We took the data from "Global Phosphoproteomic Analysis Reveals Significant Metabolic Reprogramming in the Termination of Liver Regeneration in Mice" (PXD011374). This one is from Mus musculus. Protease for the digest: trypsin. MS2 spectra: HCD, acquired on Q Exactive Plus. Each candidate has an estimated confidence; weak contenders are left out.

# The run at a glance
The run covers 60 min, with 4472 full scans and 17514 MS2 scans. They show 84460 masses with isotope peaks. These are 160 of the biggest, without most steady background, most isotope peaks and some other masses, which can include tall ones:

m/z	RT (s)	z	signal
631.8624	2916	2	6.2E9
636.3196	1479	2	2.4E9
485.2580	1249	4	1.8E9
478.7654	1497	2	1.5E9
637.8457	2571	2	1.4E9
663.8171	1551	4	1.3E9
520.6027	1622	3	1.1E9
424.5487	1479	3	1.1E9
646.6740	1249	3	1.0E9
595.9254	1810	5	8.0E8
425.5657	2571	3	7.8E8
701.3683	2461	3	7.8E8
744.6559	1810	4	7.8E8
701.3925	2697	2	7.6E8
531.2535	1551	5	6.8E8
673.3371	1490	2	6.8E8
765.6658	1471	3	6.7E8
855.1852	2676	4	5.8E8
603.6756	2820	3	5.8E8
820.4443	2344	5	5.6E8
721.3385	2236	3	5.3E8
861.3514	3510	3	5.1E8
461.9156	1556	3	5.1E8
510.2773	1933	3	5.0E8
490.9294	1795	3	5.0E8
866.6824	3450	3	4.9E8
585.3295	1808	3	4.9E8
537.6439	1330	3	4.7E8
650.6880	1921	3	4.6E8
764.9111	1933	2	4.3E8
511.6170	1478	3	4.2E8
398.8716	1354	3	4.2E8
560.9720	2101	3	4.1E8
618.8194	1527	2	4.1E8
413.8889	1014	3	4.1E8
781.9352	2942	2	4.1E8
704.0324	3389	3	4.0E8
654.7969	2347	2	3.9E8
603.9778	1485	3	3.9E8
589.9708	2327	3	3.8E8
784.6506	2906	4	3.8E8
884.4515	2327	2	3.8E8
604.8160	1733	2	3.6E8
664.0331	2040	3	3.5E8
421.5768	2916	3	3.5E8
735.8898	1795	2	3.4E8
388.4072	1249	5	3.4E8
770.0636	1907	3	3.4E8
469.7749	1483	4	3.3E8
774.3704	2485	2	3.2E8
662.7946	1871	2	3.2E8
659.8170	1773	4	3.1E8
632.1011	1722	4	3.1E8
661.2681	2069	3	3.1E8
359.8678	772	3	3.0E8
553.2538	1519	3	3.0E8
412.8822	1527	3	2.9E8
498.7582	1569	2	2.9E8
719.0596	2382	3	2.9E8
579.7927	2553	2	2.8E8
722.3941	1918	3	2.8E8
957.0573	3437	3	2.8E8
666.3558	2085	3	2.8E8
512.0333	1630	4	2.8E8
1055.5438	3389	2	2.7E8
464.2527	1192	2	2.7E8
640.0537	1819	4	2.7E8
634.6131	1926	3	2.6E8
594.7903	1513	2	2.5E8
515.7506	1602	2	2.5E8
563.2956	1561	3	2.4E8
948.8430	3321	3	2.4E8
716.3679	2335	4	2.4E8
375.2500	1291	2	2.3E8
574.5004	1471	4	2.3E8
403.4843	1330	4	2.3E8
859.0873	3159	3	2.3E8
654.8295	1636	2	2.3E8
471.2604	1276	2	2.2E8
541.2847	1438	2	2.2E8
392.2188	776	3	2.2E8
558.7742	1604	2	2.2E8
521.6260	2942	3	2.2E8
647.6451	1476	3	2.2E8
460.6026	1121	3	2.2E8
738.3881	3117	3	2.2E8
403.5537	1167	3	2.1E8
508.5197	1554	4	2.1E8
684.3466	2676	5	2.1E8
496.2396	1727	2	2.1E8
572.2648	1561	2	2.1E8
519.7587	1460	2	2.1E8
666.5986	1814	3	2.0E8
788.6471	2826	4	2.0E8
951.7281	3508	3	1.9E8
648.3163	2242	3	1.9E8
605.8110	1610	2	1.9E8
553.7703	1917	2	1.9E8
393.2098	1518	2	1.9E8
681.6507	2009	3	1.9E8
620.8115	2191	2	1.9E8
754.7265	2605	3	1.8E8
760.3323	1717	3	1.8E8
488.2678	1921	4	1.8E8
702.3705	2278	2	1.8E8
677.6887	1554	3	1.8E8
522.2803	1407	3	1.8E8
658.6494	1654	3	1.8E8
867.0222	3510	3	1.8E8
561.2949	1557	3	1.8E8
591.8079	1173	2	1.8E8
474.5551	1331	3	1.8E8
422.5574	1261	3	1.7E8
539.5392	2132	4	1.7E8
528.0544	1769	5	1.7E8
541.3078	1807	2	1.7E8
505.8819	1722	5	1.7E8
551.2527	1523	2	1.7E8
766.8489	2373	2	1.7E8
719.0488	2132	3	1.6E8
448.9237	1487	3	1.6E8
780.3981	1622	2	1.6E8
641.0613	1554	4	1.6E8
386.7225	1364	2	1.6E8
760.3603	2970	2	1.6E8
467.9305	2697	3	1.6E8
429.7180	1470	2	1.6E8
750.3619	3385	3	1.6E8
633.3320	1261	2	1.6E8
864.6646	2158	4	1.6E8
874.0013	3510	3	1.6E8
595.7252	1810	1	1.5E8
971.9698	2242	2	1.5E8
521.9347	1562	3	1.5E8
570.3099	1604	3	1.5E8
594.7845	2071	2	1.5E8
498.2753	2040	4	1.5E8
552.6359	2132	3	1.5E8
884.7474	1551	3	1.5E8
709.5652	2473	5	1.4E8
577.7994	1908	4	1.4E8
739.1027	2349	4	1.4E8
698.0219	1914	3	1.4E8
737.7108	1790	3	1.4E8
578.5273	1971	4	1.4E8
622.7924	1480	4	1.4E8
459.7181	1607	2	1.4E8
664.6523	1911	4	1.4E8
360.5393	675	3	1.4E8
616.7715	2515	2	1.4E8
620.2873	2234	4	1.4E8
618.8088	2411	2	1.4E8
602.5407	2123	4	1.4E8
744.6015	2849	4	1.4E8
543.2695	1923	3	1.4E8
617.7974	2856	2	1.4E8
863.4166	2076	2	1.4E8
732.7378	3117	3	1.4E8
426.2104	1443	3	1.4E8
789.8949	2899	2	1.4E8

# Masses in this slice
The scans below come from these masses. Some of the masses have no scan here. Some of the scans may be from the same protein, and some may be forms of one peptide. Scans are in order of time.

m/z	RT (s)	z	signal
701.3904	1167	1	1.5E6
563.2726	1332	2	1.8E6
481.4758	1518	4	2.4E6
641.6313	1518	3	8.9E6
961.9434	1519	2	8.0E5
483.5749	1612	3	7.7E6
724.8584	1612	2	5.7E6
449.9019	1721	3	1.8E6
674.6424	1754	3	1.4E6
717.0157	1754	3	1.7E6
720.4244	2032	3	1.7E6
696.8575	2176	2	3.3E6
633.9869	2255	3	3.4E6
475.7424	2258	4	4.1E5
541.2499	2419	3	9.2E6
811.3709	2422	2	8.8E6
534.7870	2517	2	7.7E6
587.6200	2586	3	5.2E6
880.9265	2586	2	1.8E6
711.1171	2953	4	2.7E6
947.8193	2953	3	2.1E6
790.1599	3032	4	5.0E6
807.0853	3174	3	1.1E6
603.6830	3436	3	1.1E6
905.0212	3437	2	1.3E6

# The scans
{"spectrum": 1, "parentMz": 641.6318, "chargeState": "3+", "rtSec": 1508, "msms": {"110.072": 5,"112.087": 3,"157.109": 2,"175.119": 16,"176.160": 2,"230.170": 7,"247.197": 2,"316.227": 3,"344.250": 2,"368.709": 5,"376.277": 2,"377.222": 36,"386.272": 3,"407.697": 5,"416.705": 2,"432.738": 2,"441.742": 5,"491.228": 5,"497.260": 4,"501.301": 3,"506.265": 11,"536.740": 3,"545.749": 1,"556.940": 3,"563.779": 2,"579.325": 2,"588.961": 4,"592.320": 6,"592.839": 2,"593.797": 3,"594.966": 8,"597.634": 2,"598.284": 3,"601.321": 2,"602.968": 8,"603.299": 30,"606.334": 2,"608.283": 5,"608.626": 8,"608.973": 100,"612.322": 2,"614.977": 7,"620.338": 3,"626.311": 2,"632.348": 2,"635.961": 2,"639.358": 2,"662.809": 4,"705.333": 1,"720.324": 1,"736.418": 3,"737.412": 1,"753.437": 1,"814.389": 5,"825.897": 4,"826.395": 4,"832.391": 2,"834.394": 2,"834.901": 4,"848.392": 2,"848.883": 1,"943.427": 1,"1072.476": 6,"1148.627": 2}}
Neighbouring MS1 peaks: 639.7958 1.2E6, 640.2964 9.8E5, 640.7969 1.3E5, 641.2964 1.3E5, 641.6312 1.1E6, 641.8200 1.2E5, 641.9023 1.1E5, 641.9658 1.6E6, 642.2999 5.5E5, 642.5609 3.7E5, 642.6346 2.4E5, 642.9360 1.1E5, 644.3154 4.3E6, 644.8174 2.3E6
What each peak is: 175.12: y1; 753.44: y6; 377.22: y6²⁺; 441.74: y7²⁺; 506.27: y8²⁺; 563.78: y9²⁺; 386.27: b1; 501.30: b2; 157.11: y1-H2O; 639.36: y5-NH3; 368.71: y6-NH3²⁺; 432.74: y7-H2O²⁺; 497.26: y8-H2O²⁺; 598.28: y10-H3PO4²⁺; 662.81: y11-H3PO4²⁺; 720.32: y12-H3PO4²⁺; 814.39: b5-H3PO4; 407.70: b5-H3PO4²⁺; 943.43: b6-H3PO4; 1072.48: b7-H3PO4; 536.74: b7-H3PO4²⁺; 825.90: b12-H3PO4²⁺; 608.97: p-H3PO4³⁺; 635.96: p-NH3³⁺; 579.33: internal PPRVE; 112.09: immonium R-NH3; 230.17: whole tag; 826.40: b12-H3PO4²⁺ M+1
First choice: [TMT6plex]-RDES[Phospho]DEEPPRVER, very high, 99%

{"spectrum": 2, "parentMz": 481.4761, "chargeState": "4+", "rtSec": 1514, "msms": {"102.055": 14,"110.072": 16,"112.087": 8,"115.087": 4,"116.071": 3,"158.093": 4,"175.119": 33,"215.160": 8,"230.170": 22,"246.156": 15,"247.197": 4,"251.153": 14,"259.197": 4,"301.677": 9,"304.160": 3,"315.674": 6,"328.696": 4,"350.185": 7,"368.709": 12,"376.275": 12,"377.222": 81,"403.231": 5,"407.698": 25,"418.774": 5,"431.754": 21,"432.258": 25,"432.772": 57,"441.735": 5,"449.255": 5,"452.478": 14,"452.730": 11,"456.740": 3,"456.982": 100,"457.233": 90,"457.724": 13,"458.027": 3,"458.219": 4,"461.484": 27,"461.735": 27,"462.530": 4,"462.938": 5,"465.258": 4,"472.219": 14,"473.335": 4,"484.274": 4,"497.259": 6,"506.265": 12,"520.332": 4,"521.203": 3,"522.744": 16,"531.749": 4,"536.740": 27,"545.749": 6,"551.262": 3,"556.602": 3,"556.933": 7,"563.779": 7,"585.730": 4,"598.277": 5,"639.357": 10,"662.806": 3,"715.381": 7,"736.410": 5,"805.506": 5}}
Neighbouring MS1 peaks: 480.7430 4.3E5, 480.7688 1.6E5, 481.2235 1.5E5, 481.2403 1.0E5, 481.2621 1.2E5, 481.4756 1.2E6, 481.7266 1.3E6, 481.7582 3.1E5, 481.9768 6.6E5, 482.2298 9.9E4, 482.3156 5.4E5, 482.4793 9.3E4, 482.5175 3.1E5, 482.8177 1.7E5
The same neutral mass as scan 1, at another charge and at about the same time. Shared peaks include that scan's y1, y6²⁺, y8²⁺ and y9²⁺.
What each peak is: 175.12: y1; 304.16: y2; 403.23: y3; 328.70: y5²⁺; 377.22: y6²⁺; 506.27: y8²⁺; 563.78: y9²⁺; 251.15: b2²⁺; 315.67: b3²⁺; 521.20: b6²⁺; 585.73: b7²⁺; 158.09: y1-NH3; 639.36: y5-NH3; 736.41: y6-NH3; 368.71: y6-NH3²⁺; 497.26: y8-H2O²⁺; 662.81: y11-H3PO4²⁺; 484.27: b2-NH3; 350.19: b4-H3PO4²⁺; 407.70: b5-H3PO4²⁺; 472.22: b6-H3PO4²⁺; 536.74: b7-H3PO4²⁺; 456.98: p-H3PO4⁴⁺; 102.06: immonium E; 112.09: immonium R-NH3; 230.17: whole tag; 457.23: p-H3PO4⁴⁺ M+1
First choice: [TMT6plex]-RDES[Phospho]DEEPPRVER, very high, 99%

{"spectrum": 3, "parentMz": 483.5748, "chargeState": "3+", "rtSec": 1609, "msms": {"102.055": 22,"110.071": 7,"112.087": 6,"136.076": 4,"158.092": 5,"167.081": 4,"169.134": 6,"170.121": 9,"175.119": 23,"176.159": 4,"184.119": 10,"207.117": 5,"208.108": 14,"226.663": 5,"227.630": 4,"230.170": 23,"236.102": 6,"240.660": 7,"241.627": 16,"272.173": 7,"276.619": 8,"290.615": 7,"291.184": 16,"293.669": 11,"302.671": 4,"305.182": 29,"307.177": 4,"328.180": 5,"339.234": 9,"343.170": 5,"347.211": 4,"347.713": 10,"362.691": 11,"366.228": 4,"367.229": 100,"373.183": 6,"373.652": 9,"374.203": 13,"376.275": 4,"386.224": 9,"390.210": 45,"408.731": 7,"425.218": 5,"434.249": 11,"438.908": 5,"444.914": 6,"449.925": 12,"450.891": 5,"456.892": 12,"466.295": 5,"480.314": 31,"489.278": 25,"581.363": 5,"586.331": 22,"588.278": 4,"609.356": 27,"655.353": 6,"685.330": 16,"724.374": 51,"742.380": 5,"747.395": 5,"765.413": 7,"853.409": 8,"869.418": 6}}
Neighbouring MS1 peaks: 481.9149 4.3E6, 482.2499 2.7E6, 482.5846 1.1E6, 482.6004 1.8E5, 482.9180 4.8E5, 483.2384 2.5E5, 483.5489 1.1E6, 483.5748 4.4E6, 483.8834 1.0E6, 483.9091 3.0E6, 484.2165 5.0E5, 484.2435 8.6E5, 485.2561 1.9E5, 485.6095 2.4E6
What each peak is: 175.12: y1; 390.21: y3; 489.28: y4; 586.33: y5; 293.67: y5²⁺; 367.23: b1; 184.12: b1²⁺; 480.31: b2; 240.66: b2²⁺; 609.36: b3; 305.18: b3²⁺; 158.09: y1-NH3; 373.18: y3-NH3; 655.35: y6-H3PO4; 328.18: y6-H3PO4²⁺; 742.38: y7-H3PO4; 765.41: b5-H3PO4; 339.23: a1; 581.36: a3; 102.06: immonium E; 110.07: immonium H; 112.09: immonium R-NH3; 230.17: whole tag
First choice: [TMT6plex]-HLESS[Phospho]PVSQR, high, 95%

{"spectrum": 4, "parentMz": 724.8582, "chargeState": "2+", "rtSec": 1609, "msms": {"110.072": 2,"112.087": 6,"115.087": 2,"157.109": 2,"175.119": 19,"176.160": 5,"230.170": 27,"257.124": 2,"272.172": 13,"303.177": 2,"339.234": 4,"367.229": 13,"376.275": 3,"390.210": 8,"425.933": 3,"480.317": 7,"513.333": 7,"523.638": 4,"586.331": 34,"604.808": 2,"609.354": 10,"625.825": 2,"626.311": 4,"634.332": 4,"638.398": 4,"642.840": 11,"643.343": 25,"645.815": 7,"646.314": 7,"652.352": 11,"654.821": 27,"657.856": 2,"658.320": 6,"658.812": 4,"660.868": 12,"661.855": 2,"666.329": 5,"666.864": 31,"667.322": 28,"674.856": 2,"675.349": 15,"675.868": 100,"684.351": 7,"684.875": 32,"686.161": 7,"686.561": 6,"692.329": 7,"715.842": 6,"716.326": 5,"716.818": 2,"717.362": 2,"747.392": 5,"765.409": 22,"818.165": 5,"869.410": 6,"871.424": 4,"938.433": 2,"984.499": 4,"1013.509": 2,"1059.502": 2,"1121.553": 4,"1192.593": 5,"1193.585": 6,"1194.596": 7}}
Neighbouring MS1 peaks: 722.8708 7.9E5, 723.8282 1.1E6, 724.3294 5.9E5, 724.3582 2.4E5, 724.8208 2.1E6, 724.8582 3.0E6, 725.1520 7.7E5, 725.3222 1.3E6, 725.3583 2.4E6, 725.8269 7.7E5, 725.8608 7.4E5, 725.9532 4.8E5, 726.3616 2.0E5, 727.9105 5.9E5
The same neutral mass as scan 3, in a different charge state and at about the same time. Recurring here: scan 3's b1, b2, b3, y1, y3 and y5.
What each peak is: 175.12: y1; 303.18: y2; 390.21: y3; 586.33: y5; 367.23: b1; 480.32: b2; 609.35: b3; 1059.50: b7; 157.11: y1-H2O; 871.42: y8-H3PO4; 765.41: b5-H3PO4; 339.23: a1; 675.87: p-H3PO4²⁺; 110.07: immonium H; 112.09: immonium R-NH3; 230.17: whole tag
First choice: [TMT6plex]-HLESS[Phospho]PVSQR, high, 90%; [TMT6plex]-HLES[Phospho]SPVSQR, very low, 10%
Too few site-determining ions to place the modification firmly.

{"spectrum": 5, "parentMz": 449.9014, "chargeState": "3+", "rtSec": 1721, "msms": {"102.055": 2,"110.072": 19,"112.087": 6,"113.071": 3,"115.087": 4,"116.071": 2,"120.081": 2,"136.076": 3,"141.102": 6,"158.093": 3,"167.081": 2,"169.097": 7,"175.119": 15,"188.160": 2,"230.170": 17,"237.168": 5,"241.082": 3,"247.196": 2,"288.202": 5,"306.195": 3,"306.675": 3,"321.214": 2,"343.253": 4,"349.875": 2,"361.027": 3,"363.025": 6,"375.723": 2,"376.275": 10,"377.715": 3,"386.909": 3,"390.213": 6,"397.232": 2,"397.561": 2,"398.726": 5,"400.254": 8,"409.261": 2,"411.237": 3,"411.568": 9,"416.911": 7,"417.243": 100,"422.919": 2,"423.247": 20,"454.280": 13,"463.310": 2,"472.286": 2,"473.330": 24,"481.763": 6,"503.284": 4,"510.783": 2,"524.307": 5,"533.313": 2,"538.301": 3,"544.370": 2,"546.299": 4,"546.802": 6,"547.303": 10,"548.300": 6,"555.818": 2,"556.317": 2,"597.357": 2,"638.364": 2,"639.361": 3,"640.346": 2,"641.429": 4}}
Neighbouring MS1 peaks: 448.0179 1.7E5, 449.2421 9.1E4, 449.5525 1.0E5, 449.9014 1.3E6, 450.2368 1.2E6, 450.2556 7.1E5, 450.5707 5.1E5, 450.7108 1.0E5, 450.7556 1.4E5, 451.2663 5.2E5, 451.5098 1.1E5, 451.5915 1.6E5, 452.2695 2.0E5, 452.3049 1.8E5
What each peak is: 175.12: y1; 288.20: y2; 343.25: b1; 503.28: b2; 640.35: b3; 398.73: b4²⁺; 158.09: y1-NH3; 454.28: y4-H3PO4; 390.21: b4-NH3²⁺; 481.76: b6-H3PO4²⁺; 538.30: b7-H3PO4²⁺; 417.24: p-H3PO4³⁺; 110.07: immonium H; 112.09: immonium R-NH3; 230.17: whole tag
First choice: [TMT6plex]-LC[Carbamidomethyl]HRPS[Phospho]LR, moderate, 80%

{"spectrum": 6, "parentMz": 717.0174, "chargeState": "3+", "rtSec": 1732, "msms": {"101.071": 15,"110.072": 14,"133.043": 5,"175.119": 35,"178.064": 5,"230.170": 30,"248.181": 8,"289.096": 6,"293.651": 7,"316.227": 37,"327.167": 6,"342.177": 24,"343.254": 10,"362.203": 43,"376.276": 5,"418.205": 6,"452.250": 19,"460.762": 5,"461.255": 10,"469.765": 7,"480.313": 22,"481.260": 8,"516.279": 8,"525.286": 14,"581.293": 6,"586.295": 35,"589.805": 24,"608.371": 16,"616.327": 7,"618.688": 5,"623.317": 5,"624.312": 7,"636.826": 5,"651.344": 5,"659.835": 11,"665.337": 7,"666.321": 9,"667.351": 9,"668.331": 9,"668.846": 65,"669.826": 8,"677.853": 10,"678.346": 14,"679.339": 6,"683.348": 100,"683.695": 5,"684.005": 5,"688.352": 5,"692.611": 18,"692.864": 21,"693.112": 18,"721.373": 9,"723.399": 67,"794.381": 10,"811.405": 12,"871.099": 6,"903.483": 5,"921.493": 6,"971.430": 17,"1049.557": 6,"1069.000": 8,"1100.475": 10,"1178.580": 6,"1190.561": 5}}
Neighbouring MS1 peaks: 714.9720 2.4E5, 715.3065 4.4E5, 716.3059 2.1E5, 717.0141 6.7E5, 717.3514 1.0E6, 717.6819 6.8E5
What each peak is: 175.12: y1; 418.21: y4; 586.30: y6; 293.65: y6²⁺; 683.35: y7; 342.18: y7²⁺; 811.41: y8; 971.43: y9; 1100.48: y10; 343.25: b1; 480.31: b2; 608.37: b3; 723.40: b4; 362.20: b4²⁺; 921.49: b6; 461.26: b6²⁺; 1049.56: b7; 525.29: b7²⁺; 589.81: b8²⁺; 669.83: b9²⁺; 665.34: y7-H2O; 666.32: y7-NH3; 794.38: y8-NH3; 903.48: b6-H2O; 452.25: b6-H2O²⁺; 516.28: b7-H2O²⁺; 581.29: b8-NH3²⁺; 289.10: internal C[Carbamidomethyl]Q; 327.17: internal PTQ; 101.07: immonium Q; 110.07: immonium H; 133.04: immonium C(cam); 230.17: whole tag
First choice: [TMT6plex]-LHQDPTQEC[Carbamidomethyl]QPPAAGDR, very high, 99%

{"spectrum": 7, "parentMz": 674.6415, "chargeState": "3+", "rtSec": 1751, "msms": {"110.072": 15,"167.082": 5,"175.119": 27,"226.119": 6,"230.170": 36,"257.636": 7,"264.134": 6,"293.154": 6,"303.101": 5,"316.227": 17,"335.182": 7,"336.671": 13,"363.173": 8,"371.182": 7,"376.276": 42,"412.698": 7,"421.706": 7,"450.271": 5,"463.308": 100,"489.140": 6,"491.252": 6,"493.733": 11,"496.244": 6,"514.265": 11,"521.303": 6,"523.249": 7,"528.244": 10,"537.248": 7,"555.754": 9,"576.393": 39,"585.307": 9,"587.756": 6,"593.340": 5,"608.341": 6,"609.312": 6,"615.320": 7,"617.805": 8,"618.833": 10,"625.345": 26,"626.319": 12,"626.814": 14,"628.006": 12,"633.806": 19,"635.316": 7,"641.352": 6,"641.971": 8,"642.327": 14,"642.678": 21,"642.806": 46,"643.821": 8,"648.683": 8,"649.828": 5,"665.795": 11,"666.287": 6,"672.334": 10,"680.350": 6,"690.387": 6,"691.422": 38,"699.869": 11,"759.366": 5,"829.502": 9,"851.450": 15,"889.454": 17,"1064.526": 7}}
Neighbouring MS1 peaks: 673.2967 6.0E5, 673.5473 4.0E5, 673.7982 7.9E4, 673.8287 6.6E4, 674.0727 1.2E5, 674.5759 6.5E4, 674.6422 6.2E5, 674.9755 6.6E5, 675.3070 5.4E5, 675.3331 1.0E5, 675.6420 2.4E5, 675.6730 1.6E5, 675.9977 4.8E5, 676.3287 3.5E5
What each peak is: 376.28: y1; 463.31: y2; 576.39: y3; 691.42: y4; 851.45: y5; 514.27: b2; 257.64: b2²⁺; 585.31: b3; 293.15: b3²⁺; 672.33: b4; 336.67: b4²⁺; 1064.53: y8-H2O; 521.30: b3-CH4SO; 371.18: b5-H3PO4²⁺; 421.71: b6-H3PO4²⁺; 493.73: b8-H3PO4²⁺; 537.25: b9-H3PO4²⁺; 110.07: immonium H; 230.17: whole tag
First choice: [TMT6plex]-M[Oxidation]HASS[Phospho]TGSSC[Carbamidomethyl]DLSK[TMT6plex], low, 45%; [TMT6plex]-M[Oxidation]HASST[Phospho]GSSC[Carbamidomethyl]DLSK[TMT6plex], very low, 35%; [TMT6plex]-M[Oxidation]HASSTGS[Phospho]SC[Carbamidomethyl]DLSK[TMT6plex], very low, 15%
Too few site-determining ions to place the modification firmly.

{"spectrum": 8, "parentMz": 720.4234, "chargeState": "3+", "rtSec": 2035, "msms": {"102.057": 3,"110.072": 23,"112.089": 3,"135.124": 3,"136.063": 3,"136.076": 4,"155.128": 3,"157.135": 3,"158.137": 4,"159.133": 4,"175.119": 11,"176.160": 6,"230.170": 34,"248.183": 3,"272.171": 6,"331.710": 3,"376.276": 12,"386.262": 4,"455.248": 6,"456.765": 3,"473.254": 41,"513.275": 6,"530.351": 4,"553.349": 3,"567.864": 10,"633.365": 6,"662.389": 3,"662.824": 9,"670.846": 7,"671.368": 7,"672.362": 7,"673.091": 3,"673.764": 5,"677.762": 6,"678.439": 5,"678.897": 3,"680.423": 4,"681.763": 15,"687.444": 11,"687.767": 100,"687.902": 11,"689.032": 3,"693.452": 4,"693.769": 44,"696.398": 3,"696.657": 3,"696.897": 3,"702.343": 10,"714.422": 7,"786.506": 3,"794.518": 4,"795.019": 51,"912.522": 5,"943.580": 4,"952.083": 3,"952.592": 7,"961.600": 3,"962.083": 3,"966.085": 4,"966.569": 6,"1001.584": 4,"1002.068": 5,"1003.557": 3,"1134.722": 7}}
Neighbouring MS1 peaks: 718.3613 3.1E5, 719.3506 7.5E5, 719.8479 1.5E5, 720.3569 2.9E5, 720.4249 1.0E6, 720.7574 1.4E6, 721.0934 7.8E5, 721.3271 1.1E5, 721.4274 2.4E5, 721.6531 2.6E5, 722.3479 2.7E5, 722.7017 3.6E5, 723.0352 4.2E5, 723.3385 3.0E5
What each peak is: 175.12: y1; 272.17: y2; 1134.72: y8; 567.86: y8²⁺; 795.02: y10²⁺; 530.35: y10³⁺; 513.28: b5²⁺; 786.51: y10-NH3²⁺; 473.25: b3-H3PO4; 687.77: p-H3PO4³⁺; 714.42: p-H2O³⁺; 112.09: immonium R-NH3; 230.17: whole tag
First choice: [TMT6plex]-SSS[Phospho]PK[TMT6plex]PK[TMT6plex]PLPTPR, moderate, 75%; [TMT6plex]-S[Phospho]SSPK[TMT6plex]PK[TMT6plex]PLPTPR, very low, 10%
Too few site-determining ions to place the modification firmly.

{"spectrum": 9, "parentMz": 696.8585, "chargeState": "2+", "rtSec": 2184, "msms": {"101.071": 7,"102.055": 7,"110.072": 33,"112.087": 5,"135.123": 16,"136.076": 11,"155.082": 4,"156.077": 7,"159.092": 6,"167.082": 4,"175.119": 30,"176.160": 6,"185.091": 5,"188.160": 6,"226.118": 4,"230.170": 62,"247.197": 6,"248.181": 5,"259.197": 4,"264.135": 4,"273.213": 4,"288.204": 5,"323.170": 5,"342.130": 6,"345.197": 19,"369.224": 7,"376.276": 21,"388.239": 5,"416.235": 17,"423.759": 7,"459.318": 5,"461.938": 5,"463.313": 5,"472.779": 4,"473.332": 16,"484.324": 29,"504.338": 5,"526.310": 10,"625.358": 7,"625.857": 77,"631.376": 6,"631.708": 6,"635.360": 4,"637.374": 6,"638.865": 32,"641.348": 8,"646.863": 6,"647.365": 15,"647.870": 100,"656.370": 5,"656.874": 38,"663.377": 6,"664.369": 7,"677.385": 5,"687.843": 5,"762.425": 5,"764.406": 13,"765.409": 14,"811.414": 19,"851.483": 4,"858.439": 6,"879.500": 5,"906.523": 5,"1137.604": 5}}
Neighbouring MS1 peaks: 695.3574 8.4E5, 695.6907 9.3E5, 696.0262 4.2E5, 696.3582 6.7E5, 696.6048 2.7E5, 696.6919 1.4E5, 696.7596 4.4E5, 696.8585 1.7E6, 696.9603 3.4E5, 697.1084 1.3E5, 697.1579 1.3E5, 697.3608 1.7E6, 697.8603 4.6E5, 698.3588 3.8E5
What each peak is: 175.12: y1; 288.20: y2; 484.32: y4; 345.20: b1; 416.24: b2; 641.35: b4; 879.50: y8-H3PO4; 811.41: b6-H3PO4; 388.24: a2; 647.87: p-H3PO4²⁺; 101.07: immonium Q; 112.09: immonium R-NH3; 230.17: whole tag
First choice: [TMT6plex]-DAPQTS[Phospho]PVLR, high, 90%; [TMT6plex]-DAPQT[Phospho]SPVLR, very low, 5%
Too few site-determining ions to place the modification firmly.

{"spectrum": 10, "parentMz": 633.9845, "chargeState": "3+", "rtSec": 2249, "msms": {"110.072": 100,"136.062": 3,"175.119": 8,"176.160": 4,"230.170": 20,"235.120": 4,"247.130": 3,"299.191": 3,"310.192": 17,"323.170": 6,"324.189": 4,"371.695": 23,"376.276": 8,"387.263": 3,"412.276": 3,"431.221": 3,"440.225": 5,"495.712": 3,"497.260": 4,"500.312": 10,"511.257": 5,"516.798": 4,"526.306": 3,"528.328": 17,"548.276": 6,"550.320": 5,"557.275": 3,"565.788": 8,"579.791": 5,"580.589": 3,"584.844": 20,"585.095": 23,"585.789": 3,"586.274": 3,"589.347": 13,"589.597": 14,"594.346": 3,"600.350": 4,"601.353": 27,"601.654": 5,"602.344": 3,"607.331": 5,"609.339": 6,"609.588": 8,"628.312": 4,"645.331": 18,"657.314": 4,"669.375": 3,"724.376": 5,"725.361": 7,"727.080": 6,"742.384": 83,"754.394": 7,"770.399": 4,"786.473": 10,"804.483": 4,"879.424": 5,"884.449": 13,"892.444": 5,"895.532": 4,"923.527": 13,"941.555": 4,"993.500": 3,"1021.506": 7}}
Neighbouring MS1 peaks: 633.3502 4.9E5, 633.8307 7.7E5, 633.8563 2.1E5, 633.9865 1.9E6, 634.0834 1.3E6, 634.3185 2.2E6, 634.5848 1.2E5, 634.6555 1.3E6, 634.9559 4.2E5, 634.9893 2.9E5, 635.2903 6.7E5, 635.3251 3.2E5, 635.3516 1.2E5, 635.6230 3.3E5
What each peak is: 175.12: y1; 548.28: y5; 645.33: y6; 323.17: y6²⁺; 742.38: y7; 371.70: y7²⁺; 440.23: y8²⁺; 770.40: b4; 884.45: b5; 1021.51: b6; 511.26: b6²⁺; 579.79: b7²⁺; 628.31: b8²⁺; 724.38: y7-H2O; 725.36: y7-NH3; 431.22: y8-H2O²⁺; 412.28: b2-H3PO4; 786.47: b5-H3PO4; 923.53: b6-H3PO4; 235.12: internal HP; 110.07: immonium H; 230.17: whole tag
First choice: [TMT6plex]-S[Phospho]LFINHHPPGQTSR, very high, 99%

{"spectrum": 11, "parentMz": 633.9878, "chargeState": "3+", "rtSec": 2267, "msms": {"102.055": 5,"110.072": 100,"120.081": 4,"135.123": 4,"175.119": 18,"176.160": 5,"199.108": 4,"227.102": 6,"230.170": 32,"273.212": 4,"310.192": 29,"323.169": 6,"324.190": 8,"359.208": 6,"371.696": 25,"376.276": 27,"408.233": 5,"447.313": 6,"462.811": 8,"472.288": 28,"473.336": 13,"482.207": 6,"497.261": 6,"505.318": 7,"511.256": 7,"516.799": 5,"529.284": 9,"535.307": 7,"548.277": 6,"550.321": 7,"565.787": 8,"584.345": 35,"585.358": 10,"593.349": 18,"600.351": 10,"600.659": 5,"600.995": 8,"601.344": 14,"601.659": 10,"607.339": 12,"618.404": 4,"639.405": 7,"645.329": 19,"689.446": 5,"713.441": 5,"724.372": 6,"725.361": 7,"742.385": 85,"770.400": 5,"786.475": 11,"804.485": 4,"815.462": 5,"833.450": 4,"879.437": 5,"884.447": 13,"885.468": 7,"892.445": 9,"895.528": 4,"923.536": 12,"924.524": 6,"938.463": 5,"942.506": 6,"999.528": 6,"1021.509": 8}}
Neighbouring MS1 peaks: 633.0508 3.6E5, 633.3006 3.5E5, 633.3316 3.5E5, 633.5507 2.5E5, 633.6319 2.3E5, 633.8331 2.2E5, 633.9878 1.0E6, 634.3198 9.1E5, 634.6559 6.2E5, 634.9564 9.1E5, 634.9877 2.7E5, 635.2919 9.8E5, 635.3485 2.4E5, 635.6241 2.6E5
Same precursor as scan 10 and at about the same time. Shared peaks include that scan's b6, b6²⁺, y1, y5, y6, y6²⁺, y7 and y7²⁺.
What each peak is: 175.12: y1; 548.28: y5; 645.33: y6; 323.17: y6²⁺; 742.39: y7; 371.70: y7²⁺; 879.44: y8; 770.40: b4; 884.45: b5; 1021.51: b6; 511.26: b6²⁺; 724.37: y7-H2O; 725.36: y7-NH3; 786.48: b5-H3PO4; 923.54: b6-H3PO4; 110.07: immonium H; 120.08: immonium F; 230.17: whole tag
First choice: [TMT6plex]-S[Phospho]LFINHHPPGQTSR, very high, 99%

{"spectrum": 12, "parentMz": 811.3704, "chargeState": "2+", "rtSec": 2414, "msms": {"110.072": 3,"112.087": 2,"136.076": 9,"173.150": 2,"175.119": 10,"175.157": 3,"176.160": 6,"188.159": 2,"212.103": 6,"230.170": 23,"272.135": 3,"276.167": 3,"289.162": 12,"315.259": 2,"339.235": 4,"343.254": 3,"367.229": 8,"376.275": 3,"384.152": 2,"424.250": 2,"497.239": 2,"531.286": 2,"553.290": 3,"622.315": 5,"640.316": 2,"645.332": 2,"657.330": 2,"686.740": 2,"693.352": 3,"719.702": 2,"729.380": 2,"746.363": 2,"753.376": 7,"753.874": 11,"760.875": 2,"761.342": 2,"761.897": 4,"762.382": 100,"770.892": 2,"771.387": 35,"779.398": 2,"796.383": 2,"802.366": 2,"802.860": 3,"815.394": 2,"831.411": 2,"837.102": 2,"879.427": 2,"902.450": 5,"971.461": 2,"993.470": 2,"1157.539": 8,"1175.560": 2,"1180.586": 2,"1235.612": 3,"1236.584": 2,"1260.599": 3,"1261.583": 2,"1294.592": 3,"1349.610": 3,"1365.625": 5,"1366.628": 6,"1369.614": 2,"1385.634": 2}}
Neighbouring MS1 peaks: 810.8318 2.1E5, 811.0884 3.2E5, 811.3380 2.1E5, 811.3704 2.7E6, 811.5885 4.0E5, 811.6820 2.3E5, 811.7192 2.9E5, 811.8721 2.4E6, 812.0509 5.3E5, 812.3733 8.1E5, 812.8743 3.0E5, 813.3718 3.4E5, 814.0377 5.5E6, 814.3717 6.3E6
What each peak is: 175.12: y1; 289.16: y2; 531.29: y4; 645.33: y5; 831.41: y6; 902.45: y7; 367.23: b1; 424.25: b2; 553.29: b3; 272.14: y2-NH3; 971.46: y8-H3PO4; 1157.54: y10-H3PO4; 622.32: b4-H3PO4; 693.35: b5-H3PO4; 879.43: b6-H3PO4; 993.47: b7-H3PO4; 497.24: b7-H3PO4²⁺; 1235.61: b9-H3PO4; 339.24: a1; 762.38: p-H3PO4²⁺; 802.37: p-H2O²⁺; 802.86: p-NH3²⁺; 110.07: immonium H; 112.09: immonium R-NH3; 230.17: whole tag
First choice: [TMT6plex]-HGES[Phospho]AWNLENR, very high, 99%

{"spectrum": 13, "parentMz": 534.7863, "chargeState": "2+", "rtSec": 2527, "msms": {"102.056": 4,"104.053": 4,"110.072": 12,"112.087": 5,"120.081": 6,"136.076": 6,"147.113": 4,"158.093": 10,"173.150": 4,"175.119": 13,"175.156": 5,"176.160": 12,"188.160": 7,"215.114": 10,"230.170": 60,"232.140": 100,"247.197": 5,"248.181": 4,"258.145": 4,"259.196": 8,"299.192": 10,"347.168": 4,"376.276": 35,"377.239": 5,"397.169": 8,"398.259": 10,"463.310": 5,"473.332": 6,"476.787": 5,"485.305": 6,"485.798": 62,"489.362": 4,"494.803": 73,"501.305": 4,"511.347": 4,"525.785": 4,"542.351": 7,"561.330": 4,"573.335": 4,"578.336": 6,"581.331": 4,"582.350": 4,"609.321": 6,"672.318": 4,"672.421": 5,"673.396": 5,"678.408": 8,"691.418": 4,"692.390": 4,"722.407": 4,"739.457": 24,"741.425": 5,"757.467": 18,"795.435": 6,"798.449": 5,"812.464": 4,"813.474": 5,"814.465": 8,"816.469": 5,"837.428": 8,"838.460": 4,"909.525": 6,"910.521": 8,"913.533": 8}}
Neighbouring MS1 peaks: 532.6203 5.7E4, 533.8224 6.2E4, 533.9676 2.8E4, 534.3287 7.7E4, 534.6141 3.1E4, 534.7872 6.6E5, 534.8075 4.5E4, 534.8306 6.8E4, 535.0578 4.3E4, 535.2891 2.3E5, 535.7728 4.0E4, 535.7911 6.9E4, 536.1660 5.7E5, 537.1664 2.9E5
What each peak is: 175.12: y1; 232.14: y2; 347.17: y3; 573.34: y5; 397.17: b1; 609.32: b3; 722.41: b4; 837.43: b5; 158.09: y1-NH3; 215.11: y2-NH3; 398.26: b2-H3PO4; 511.35: b3-H3PO4; 739.46: b5-H3PO4; 581.33: a3; 485.80: p-H3PO4²⁺; 525.79: p-H2O²⁺; 112.09: immonium R-NH3; 230.17: whole tag
First choice: [TMT6plex]-S[Phospho]VILDGR, very high, 99%

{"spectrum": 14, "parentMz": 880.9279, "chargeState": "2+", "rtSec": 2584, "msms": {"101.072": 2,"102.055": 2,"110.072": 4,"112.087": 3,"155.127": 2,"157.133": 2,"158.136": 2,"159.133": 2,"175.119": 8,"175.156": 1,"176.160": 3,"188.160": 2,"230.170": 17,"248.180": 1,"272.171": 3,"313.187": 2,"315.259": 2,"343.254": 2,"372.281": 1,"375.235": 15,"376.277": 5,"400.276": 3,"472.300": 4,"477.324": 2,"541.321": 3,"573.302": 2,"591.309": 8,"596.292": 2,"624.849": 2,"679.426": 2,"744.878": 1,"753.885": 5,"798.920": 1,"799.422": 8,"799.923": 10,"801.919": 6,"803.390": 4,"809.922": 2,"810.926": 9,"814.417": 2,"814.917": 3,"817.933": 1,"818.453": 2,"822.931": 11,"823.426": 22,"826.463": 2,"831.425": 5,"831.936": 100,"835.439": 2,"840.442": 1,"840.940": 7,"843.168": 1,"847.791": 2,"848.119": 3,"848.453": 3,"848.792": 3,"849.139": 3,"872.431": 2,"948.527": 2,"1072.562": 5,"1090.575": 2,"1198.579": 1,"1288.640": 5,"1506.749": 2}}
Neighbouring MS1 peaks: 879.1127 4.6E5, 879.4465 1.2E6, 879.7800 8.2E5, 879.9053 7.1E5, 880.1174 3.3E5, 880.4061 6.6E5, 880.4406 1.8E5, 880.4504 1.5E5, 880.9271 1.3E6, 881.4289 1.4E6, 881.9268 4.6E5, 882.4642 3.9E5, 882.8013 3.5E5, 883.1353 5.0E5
What each peak is: 175.12: y1; 375.24: y3; 591.31: y5; 803.39: y7; 343.25: b1; 472.30: b2; 573.30: y5-H2O; 596.29: y10-H3PO4²⁺; 541.32: b3-H3PO4; 1072.56: b7-H3PO4; 1288.64: b9-H3PO4; 744.88: b11-H3PO4²⁺; 315.26: a1; 831.94: p-H3PO4²⁺; 102.06: immonium E; 112.09: immonium R-NH3; 230.17: whole tag
First choice: [TMT6plex]-LES[Phospho]YRPDTDLSR, very high, 99%

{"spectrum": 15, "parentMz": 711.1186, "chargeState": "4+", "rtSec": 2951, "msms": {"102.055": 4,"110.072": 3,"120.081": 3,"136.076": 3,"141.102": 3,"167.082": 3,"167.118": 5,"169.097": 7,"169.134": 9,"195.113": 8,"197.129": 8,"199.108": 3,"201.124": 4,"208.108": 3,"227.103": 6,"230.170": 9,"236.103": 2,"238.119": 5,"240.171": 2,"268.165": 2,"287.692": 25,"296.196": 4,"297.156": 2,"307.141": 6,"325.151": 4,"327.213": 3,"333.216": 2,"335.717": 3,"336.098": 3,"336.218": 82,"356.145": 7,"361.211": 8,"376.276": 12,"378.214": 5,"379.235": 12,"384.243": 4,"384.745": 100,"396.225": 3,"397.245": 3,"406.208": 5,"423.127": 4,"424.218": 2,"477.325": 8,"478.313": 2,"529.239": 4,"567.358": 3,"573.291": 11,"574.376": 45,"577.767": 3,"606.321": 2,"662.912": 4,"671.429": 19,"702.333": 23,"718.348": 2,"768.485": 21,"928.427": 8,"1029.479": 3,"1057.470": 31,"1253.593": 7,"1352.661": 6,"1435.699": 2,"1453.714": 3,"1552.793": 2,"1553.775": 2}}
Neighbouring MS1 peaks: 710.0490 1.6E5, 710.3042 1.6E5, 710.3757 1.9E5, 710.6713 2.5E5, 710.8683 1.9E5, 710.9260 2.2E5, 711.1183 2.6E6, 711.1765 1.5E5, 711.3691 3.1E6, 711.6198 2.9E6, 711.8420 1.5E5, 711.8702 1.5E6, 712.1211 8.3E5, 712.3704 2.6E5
What each peak is: 376.28: y1; 477.33: y2; 574.38: y3; 287.69: y3²⁺; 671.43: y4; 336.22: y4²⁺; 768.49: y5; 384.75: y5²⁺; 361.21: b1; 573.29: b3; 702.33: b4; 928.43: b6; 1057.47: b7; 1253.59: b9; 1352.66: b10; 1453.71: b11; 327.21: y4-H2O²⁺; 1435.70: b11-H2O; 333.22: a1; 1029.48: a7; 141.10: internal PA-CO; 167.12: internal PP-CO; 169.10: internal PA; 169.13: internal PV-CO; 195.11: internal PP; 197.13: internal PV; 199.11: internal PT; 201.12: internal VT; 227.10: internal EP; 268.17: internal PAV; 296.20: internal PVV; 336.10: internal S[Phospho]PA; 356.15: internal EPE; 397.25: internal PVVT; 423.13: internal SS[Phospho]PA; 102.06: immonium E; 230.17: whole tag
First choice: [TMT6plex]-MPDEPEEPVVTVSS[Phospho]PAVPPPTK[TMT6plex], moderate, 75%; [TMT6plex]-MPDEPEEPVVTVS[Phospho]SPAVPPPTK[TMT6plex], very low, 20%
Too few site-determining ions to place the modification firmly.

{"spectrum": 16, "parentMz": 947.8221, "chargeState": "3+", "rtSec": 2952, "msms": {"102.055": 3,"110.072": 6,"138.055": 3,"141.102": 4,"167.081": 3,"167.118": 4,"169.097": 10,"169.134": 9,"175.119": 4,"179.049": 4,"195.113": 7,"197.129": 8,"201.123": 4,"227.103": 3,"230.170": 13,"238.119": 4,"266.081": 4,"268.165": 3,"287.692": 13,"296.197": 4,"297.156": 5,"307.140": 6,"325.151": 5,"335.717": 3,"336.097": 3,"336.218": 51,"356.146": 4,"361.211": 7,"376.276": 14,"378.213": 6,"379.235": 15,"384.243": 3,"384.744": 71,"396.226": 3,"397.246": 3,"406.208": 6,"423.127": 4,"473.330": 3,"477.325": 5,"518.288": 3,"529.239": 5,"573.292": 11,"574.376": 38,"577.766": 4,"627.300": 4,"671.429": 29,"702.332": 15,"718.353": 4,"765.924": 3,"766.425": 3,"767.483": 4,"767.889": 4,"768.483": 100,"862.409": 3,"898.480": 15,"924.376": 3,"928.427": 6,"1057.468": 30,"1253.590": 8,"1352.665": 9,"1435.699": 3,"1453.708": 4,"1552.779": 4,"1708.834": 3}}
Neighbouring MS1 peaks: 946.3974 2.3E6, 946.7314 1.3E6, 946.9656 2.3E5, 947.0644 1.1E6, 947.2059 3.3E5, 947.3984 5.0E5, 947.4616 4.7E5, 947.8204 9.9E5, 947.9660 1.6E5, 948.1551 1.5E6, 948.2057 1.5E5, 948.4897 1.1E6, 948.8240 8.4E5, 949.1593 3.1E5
What each peak is: 376.28: y1; 477.33: y2; 574.38: y3; 287.69: y3²⁺; 671.43: y4; 336.22: y4²⁺; 768.48: y5; 384.74: y5²⁺; 361.21: b1; 573.29: b3; 702.33: b4; 928.43: b6; 1057.47: b7; 1253.59: b9; 1352.67: b10; 1453.71: b11; 1552.78: b12; 1435.70: b11-H2O; 1708.83: b14-H3PO4; 141.10: internal PA-CO; 167.12: internal PP-CO; 169.10: internal PA; 169.13: internal PV-CO; 195.11: internal PP; 197.13: internal PV; 201.12: internal VT; 227.10: internal EP; 268.17: internal PAV; 296.20: internal PVV; 336.10: internal S[Phospho]PA; 356.15: internal EPE; 397.25: internal PVVT; 423.13: internal SS[Phospho]PA; 102.06: immonium E; 230.17: whole tag
First choice: [TMT6plex]-MPDEPEEPVVTVSS[Phospho]PAVPPPTK[TMT6plex], moderate, 75%; [TMT6plex]-MPDEPEEPVVTVS[Phospho]SPAVPPPTK[TMT6plex], very low, 20%
Too few site-determining ions to place the modification firmly.

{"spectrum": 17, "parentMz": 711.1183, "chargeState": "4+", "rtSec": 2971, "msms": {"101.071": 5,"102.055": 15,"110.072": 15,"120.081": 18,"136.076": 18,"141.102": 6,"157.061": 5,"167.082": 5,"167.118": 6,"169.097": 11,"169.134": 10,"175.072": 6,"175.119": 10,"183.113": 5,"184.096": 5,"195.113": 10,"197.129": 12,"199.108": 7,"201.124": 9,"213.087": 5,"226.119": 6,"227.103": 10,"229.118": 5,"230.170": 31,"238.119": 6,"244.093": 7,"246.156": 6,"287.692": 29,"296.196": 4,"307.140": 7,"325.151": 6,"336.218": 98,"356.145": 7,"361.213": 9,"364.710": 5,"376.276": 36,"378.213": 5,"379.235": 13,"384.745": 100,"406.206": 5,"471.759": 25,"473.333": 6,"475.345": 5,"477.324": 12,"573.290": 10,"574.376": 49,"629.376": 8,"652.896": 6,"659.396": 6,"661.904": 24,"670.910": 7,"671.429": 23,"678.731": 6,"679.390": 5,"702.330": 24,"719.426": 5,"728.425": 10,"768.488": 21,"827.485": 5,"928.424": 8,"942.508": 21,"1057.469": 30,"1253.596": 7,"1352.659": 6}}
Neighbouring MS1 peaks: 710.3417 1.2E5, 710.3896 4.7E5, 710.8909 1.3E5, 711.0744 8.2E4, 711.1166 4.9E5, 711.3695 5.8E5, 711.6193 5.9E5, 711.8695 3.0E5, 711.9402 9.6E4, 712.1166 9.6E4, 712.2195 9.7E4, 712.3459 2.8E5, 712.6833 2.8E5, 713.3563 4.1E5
What each peak is: 376.28: y1; 477.32: y2; 574.38: y3; 287.69: y3²⁺; 671.43: y4; 336.22: y4²⁺; 768.49: y5; 384.75: y5²⁺; 361.21: b1; 573.29: b3; 702.33: b4; 928.42: b6; 1057.47: b7; 1253.60: b9; 1352.66: b10; 141.10: internal PA-CO; 167.12: internal PP-CO; 169.10: internal PA; 169.13: internal PV-CO; 183.11: internal VT-H2O; 195.11: internal PP; 197.13: internal PV; 199.11: internal PT; 201.12: internal VT; 213.09: internal PD; 227.10: internal EP; 296.20: internal PVV; 356.15: internal EPE; 102.06: immonium E; 230.17: whole tag
First choice: [TMT6plex]-MPDEPEEPVVTVSS[Phospho]PAVPPPTK[TMT6plex], moderate, 75%; [TMT6plex]-MPDEPEEPVVTVS[Phospho]SPAVPPPTK[TMT6plex], very low, 20%; [TMT6plex]-MPDEPEEPVVT[Phospho]VSSPAVPPPTK[TMT6plex], very low, 5%
Too few site-determining ions to place the modification firmly.

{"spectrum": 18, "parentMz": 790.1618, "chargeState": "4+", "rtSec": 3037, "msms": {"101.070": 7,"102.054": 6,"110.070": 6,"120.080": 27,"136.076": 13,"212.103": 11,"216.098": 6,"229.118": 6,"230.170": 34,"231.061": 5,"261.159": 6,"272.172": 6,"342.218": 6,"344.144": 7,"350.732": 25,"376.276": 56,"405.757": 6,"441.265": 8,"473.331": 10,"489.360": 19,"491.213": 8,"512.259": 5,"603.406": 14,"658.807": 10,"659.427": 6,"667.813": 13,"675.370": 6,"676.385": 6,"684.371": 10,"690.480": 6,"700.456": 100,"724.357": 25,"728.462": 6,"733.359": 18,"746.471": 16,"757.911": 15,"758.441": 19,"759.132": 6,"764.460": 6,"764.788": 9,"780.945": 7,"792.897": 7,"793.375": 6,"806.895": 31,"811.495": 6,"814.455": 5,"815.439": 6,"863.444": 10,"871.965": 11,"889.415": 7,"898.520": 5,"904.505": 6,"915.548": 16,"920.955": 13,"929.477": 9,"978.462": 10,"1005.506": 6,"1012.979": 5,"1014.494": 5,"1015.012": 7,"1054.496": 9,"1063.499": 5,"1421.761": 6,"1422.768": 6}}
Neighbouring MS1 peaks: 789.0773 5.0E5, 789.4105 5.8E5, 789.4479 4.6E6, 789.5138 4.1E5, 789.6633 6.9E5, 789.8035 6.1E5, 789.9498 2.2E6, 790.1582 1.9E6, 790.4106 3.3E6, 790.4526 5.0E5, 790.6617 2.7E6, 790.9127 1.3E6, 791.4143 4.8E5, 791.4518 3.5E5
What each peak is: 376.28: y1; 489.36: y2; 603.41: y3; 700.46: y4; 350.73: y4²⁺; 915.55: y6; 733.36: b8²⁺; 806.90: b9²⁺; 863.44: b10²⁺; 920.96: b11²⁺; 978.46: b12²⁺; 342.22: y4-NH3²⁺; 811.50: y5-NH3; 898.52: y6-NH3; 667.81: b7-H2O²⁺; 684.37: b8-H3PO4²⁺; 724.36: b8-H2O²⁺; 757.91: b9-H3PO4²⁺; 814.46: b10-H3PO4²⁺; 871.97: b11-H3PO4²⁺; 929.48: b12-H3PO4²⁺; 1012.98: b13-H2O²⁺; 1063.50: b14-H2O²⁺; 212.10: internal PN; 216.10: internal SQ; 229.12: internal LD; 231.06: internal DD; 261.16: internal IF; 344.14: internal LDD; 491.21: internal FLDD; 101.07: immonium Q; 120.08: immonium F; 136.08: immonium Y; 230.17: whole tag
First choice: [TMT6plex]-K[TMT6plex]YSSC[Carbamidomethyl]S[Phospho]TIFLDDSTVSQPNLK[TMT6plex], very low, 35%; [TMT6plex]-K[TMT6plex]YSS[Phospho]C[Carbamidomethyl]STIFLDDSTVSQPNLK[TMT6plex], very low, 30%; [TMT6plex]-K[TMT6plex]YS[Phospho]SC[Carbamidomethyl]STIFLDDSTVSQPNLK[TMT6plex], very low, 25%; [TMT6plex]-K[TMT6plex]YSSC[Carbamidomethyl]ST[Phospho]IFLDDSTVSQPNLK[TMT6plex], very low, 10%
Too few site-determining ions to place the modification firmly.

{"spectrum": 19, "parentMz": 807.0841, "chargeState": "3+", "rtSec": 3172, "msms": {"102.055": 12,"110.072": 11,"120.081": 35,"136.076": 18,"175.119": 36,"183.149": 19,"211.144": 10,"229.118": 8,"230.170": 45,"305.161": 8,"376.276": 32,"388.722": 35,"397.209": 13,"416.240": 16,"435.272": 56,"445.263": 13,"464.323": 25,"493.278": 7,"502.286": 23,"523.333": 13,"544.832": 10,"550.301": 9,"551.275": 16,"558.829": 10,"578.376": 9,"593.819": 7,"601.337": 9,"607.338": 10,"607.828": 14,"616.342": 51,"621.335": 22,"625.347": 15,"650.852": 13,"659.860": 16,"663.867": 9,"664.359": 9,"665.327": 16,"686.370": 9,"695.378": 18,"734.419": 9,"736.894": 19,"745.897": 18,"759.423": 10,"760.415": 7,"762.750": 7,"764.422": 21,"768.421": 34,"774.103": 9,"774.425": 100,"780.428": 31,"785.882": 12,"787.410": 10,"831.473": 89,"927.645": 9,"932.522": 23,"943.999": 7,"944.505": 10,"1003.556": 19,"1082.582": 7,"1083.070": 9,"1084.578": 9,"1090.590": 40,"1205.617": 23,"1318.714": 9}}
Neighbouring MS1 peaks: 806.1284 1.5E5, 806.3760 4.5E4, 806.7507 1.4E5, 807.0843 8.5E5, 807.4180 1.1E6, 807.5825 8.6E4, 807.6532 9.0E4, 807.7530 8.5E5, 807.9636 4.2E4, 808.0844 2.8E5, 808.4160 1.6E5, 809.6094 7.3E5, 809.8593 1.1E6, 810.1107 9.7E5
What each peak is: 175.12: y1; 435.27: y3; 550.30: y4; 621.34: y5; 734.42: y6; 831.47: y7; 416.24: y7²⁺; 932.52: y8; 1003.56: y9; 502.29: y9²⁺; 1090.59: y10; 1205.62: y11; 1318.71: y12; 659.86: y12²⁺; 523.33: b2; 551.28: b7²⁺; 665.33: b9²⁺; 305.16: y2-NH3; 493.28: y9-H2O²⁺; 650.85: y12-H2O²⁺; 388.72: b5-H3PO4²⁺; 445.26: b6-H3PO4²⁺; 558.83: b8-H3PO4²⁺; 616.34: b9-H3PO4²⁺; 695.38: b11-H3PO4²⁺; 745.90: b12-H3PO4²⁺; 785.88: b12-H2O²⁺; 944.00: b16-H3PO4²⁺; 774.43: p-H3PO4³⁺; 183.15: internal PI-CO; 211.14: internal PI; 229.12: internal LD; 397.21: internal PIAD; 110.07: immonium H; 120.08: immonium F; 230.17: whole tag; 944.51: b16-H3PO4²⁺ M+1
First choice: [TMT6plex]-HRPSS[Phospho]LNLDSATPIADLFR, moderate, 70%; [TMT6plex]-HRPS[Phospho]SLNLDSATPIADLFR, very low, 25%
Too few site-determining ions to place the modification firmly.

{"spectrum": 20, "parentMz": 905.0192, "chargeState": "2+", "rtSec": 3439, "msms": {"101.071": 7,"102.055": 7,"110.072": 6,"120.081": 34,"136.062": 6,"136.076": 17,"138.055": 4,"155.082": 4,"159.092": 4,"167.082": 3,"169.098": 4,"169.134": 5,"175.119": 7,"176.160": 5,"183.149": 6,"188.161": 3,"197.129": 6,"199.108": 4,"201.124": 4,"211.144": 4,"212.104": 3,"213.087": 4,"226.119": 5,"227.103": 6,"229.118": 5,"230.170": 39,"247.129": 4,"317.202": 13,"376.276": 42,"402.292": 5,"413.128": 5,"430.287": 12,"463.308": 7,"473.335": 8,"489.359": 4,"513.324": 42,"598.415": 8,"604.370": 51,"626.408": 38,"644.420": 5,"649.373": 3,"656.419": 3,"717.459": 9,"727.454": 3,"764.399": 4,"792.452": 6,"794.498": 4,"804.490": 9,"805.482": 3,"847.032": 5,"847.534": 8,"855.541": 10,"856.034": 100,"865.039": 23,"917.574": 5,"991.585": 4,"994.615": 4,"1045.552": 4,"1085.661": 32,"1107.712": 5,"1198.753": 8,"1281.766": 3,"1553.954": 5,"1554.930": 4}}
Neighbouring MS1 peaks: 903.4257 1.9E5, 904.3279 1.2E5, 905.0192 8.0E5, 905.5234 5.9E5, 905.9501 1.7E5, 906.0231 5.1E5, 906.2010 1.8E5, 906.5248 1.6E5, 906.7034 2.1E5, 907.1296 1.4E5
What each peak is: 376.28: y1; 604.37: y3; 717.46: y4; 804.49: y5; 917.57: y6; 1085.66: y8; 1198.75: y9; 317.20: b1; 430.29: b2; 513.32: b3-H3PO4; 626.41: b4-H3PO4; 794.50: b6-H3PO4; 994.62: b8-H3PO4; 402.29: a2; 856.03: p-H3PO4²⁺; 169.10: internal PA; 183.15: internal LP-CO; 201.12: internal LS; 211.14: internal LP; 230.17: whole tag
First choice: [TMT6plex]-SLT[Phospho]LPALSLPMK[TMT6plex], very high, 99%

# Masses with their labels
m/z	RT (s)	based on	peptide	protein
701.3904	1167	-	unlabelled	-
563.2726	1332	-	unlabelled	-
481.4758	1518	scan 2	[TMT6plex]-RDES[Phospho]DEEPPRVER	RIKEN cDNA 2900026A02 gene (A0A1B0GR85)
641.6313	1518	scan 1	[TMT6plex]-RDES[Phospho]DEEPPRVER	RIKEN cDNA 2900026A02 gene (A0A1B0GR85)
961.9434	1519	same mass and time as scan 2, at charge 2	[TMT6plex]-RDES[Phospho]DEEPPRVER	RIKEN cDNA 2900026A02 gene (A0A1B0GR85)
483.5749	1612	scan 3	[TMT6plex]-HLESS[Phospho]PVSQR	RIKEN cDNA 2900026A02 gene (A0A1B0GR85)
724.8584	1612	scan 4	[TMT6plex]-HLESS[Phospho]PVSQR (site uncertain)	RIKEN cDNA 2900026A02 gene (A0A1B0GR85)
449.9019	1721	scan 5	[TMT6plex]-LC[Carbamidomethyl]HRPS[Phospho]LR (uncertain)	Arhgap31, if the peptide is right
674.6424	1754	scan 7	[TMT6plex]-M[Oxidation]HASS[Phospho]TGSSC[Carbamidomethyl]DLSK[TMT6plex] (site uncertain)	Arhgap31
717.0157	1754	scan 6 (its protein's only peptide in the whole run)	[TMT6plex]-LHQDPTQEC[Carbamidomethyl]QPPAAGDR	Tbc1d9b (rests on one peptide)
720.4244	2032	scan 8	[TMT6plex]-SSS[Phospho]PK[TMT6plex]PK[TMT6plex]PLPTPR (site uncertain)	Mycbp2
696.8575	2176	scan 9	[TMT6plex]-DAPQTS[Phospho]PVLR (site uncertain)	RIKEN cDNA 2900026A02 gene (A0A1B0GR85)
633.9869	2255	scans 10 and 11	[TMT6plex]-S[Phospho]LFINHHPPGQTSR	Ccny
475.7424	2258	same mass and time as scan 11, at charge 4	[TMT6plex]-S[Phospho]LFINHHPPGQTSR	Ccny
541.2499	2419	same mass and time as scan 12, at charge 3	[TMT6plex]-HGES[Phospho]AWNLENR	Pgam1
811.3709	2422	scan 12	[TMT6plex]-HGES[Phospho]AWNLENR	Pgam1
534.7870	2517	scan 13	[TMT6plex]-S[Phospho]VILDGR	Arhgap31
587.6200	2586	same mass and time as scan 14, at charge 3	[TMT6plex]-LES[Phospho]YRPDTDLSR	Ccny
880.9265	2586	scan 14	[TMT6plex]-LES[Phospho]YRPDTDLSR	Ccny
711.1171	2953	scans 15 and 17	[TMT6plex]-MPDEPEEPVVTVSS[Phospho]PAVPPPTK[TMT6plex] (site uncertain)	Brd4
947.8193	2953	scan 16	[TMT6plex]-MPDEPEEPVVTVSS[Phospho]PAVPPPTK[TMT6plex] (site uncertain)	Brd4
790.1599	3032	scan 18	[TMT6plex]-K[TMT6plex]YSSC[Carbamidomethyl]S[Phospho]TIFLDDSTVSQPNLK[TMT6plex] (site uncertain)	Ccny
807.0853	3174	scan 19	[TMT6plex]-HRPSS[Phospho]LNLDSATPIADLFR (site uncertain)	Arhgap31
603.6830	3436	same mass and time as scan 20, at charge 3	[TMT6plex]-SLT[Phospho]LPALSLPMK[TMT6plex]	Arhgap31
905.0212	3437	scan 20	[TMT6plex]-SLT[Phospho]LPALSLPMK[TMT6plex]	Arhgap31

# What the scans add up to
- Scans 1, 2, 3, 4 and 9: 3 peptides of RIKEN cDNA 2900026A02 gene (2900026A02Rik, A0A1B0GR85). These scans cover residues 715-724, 1127-1136 and 1661-1673 of its 1767 residues.
- Scans 7, 13, 19 and 20: 4 peptides of Rho GTPase-activating protein 31 (Arhgap31, A6X8Z5). These scans cover residues 235-246, 377-390, 1089-1107 and 1413-1419 of its 1425 residues. Scan 5 may belong here too.
- Scans 10, 11, 14 and 18: 3 peptides of Cyclin-Y (Ccny, Q8BGU5). These scans cover residues 23-34 and 83-117 of its 341 residues.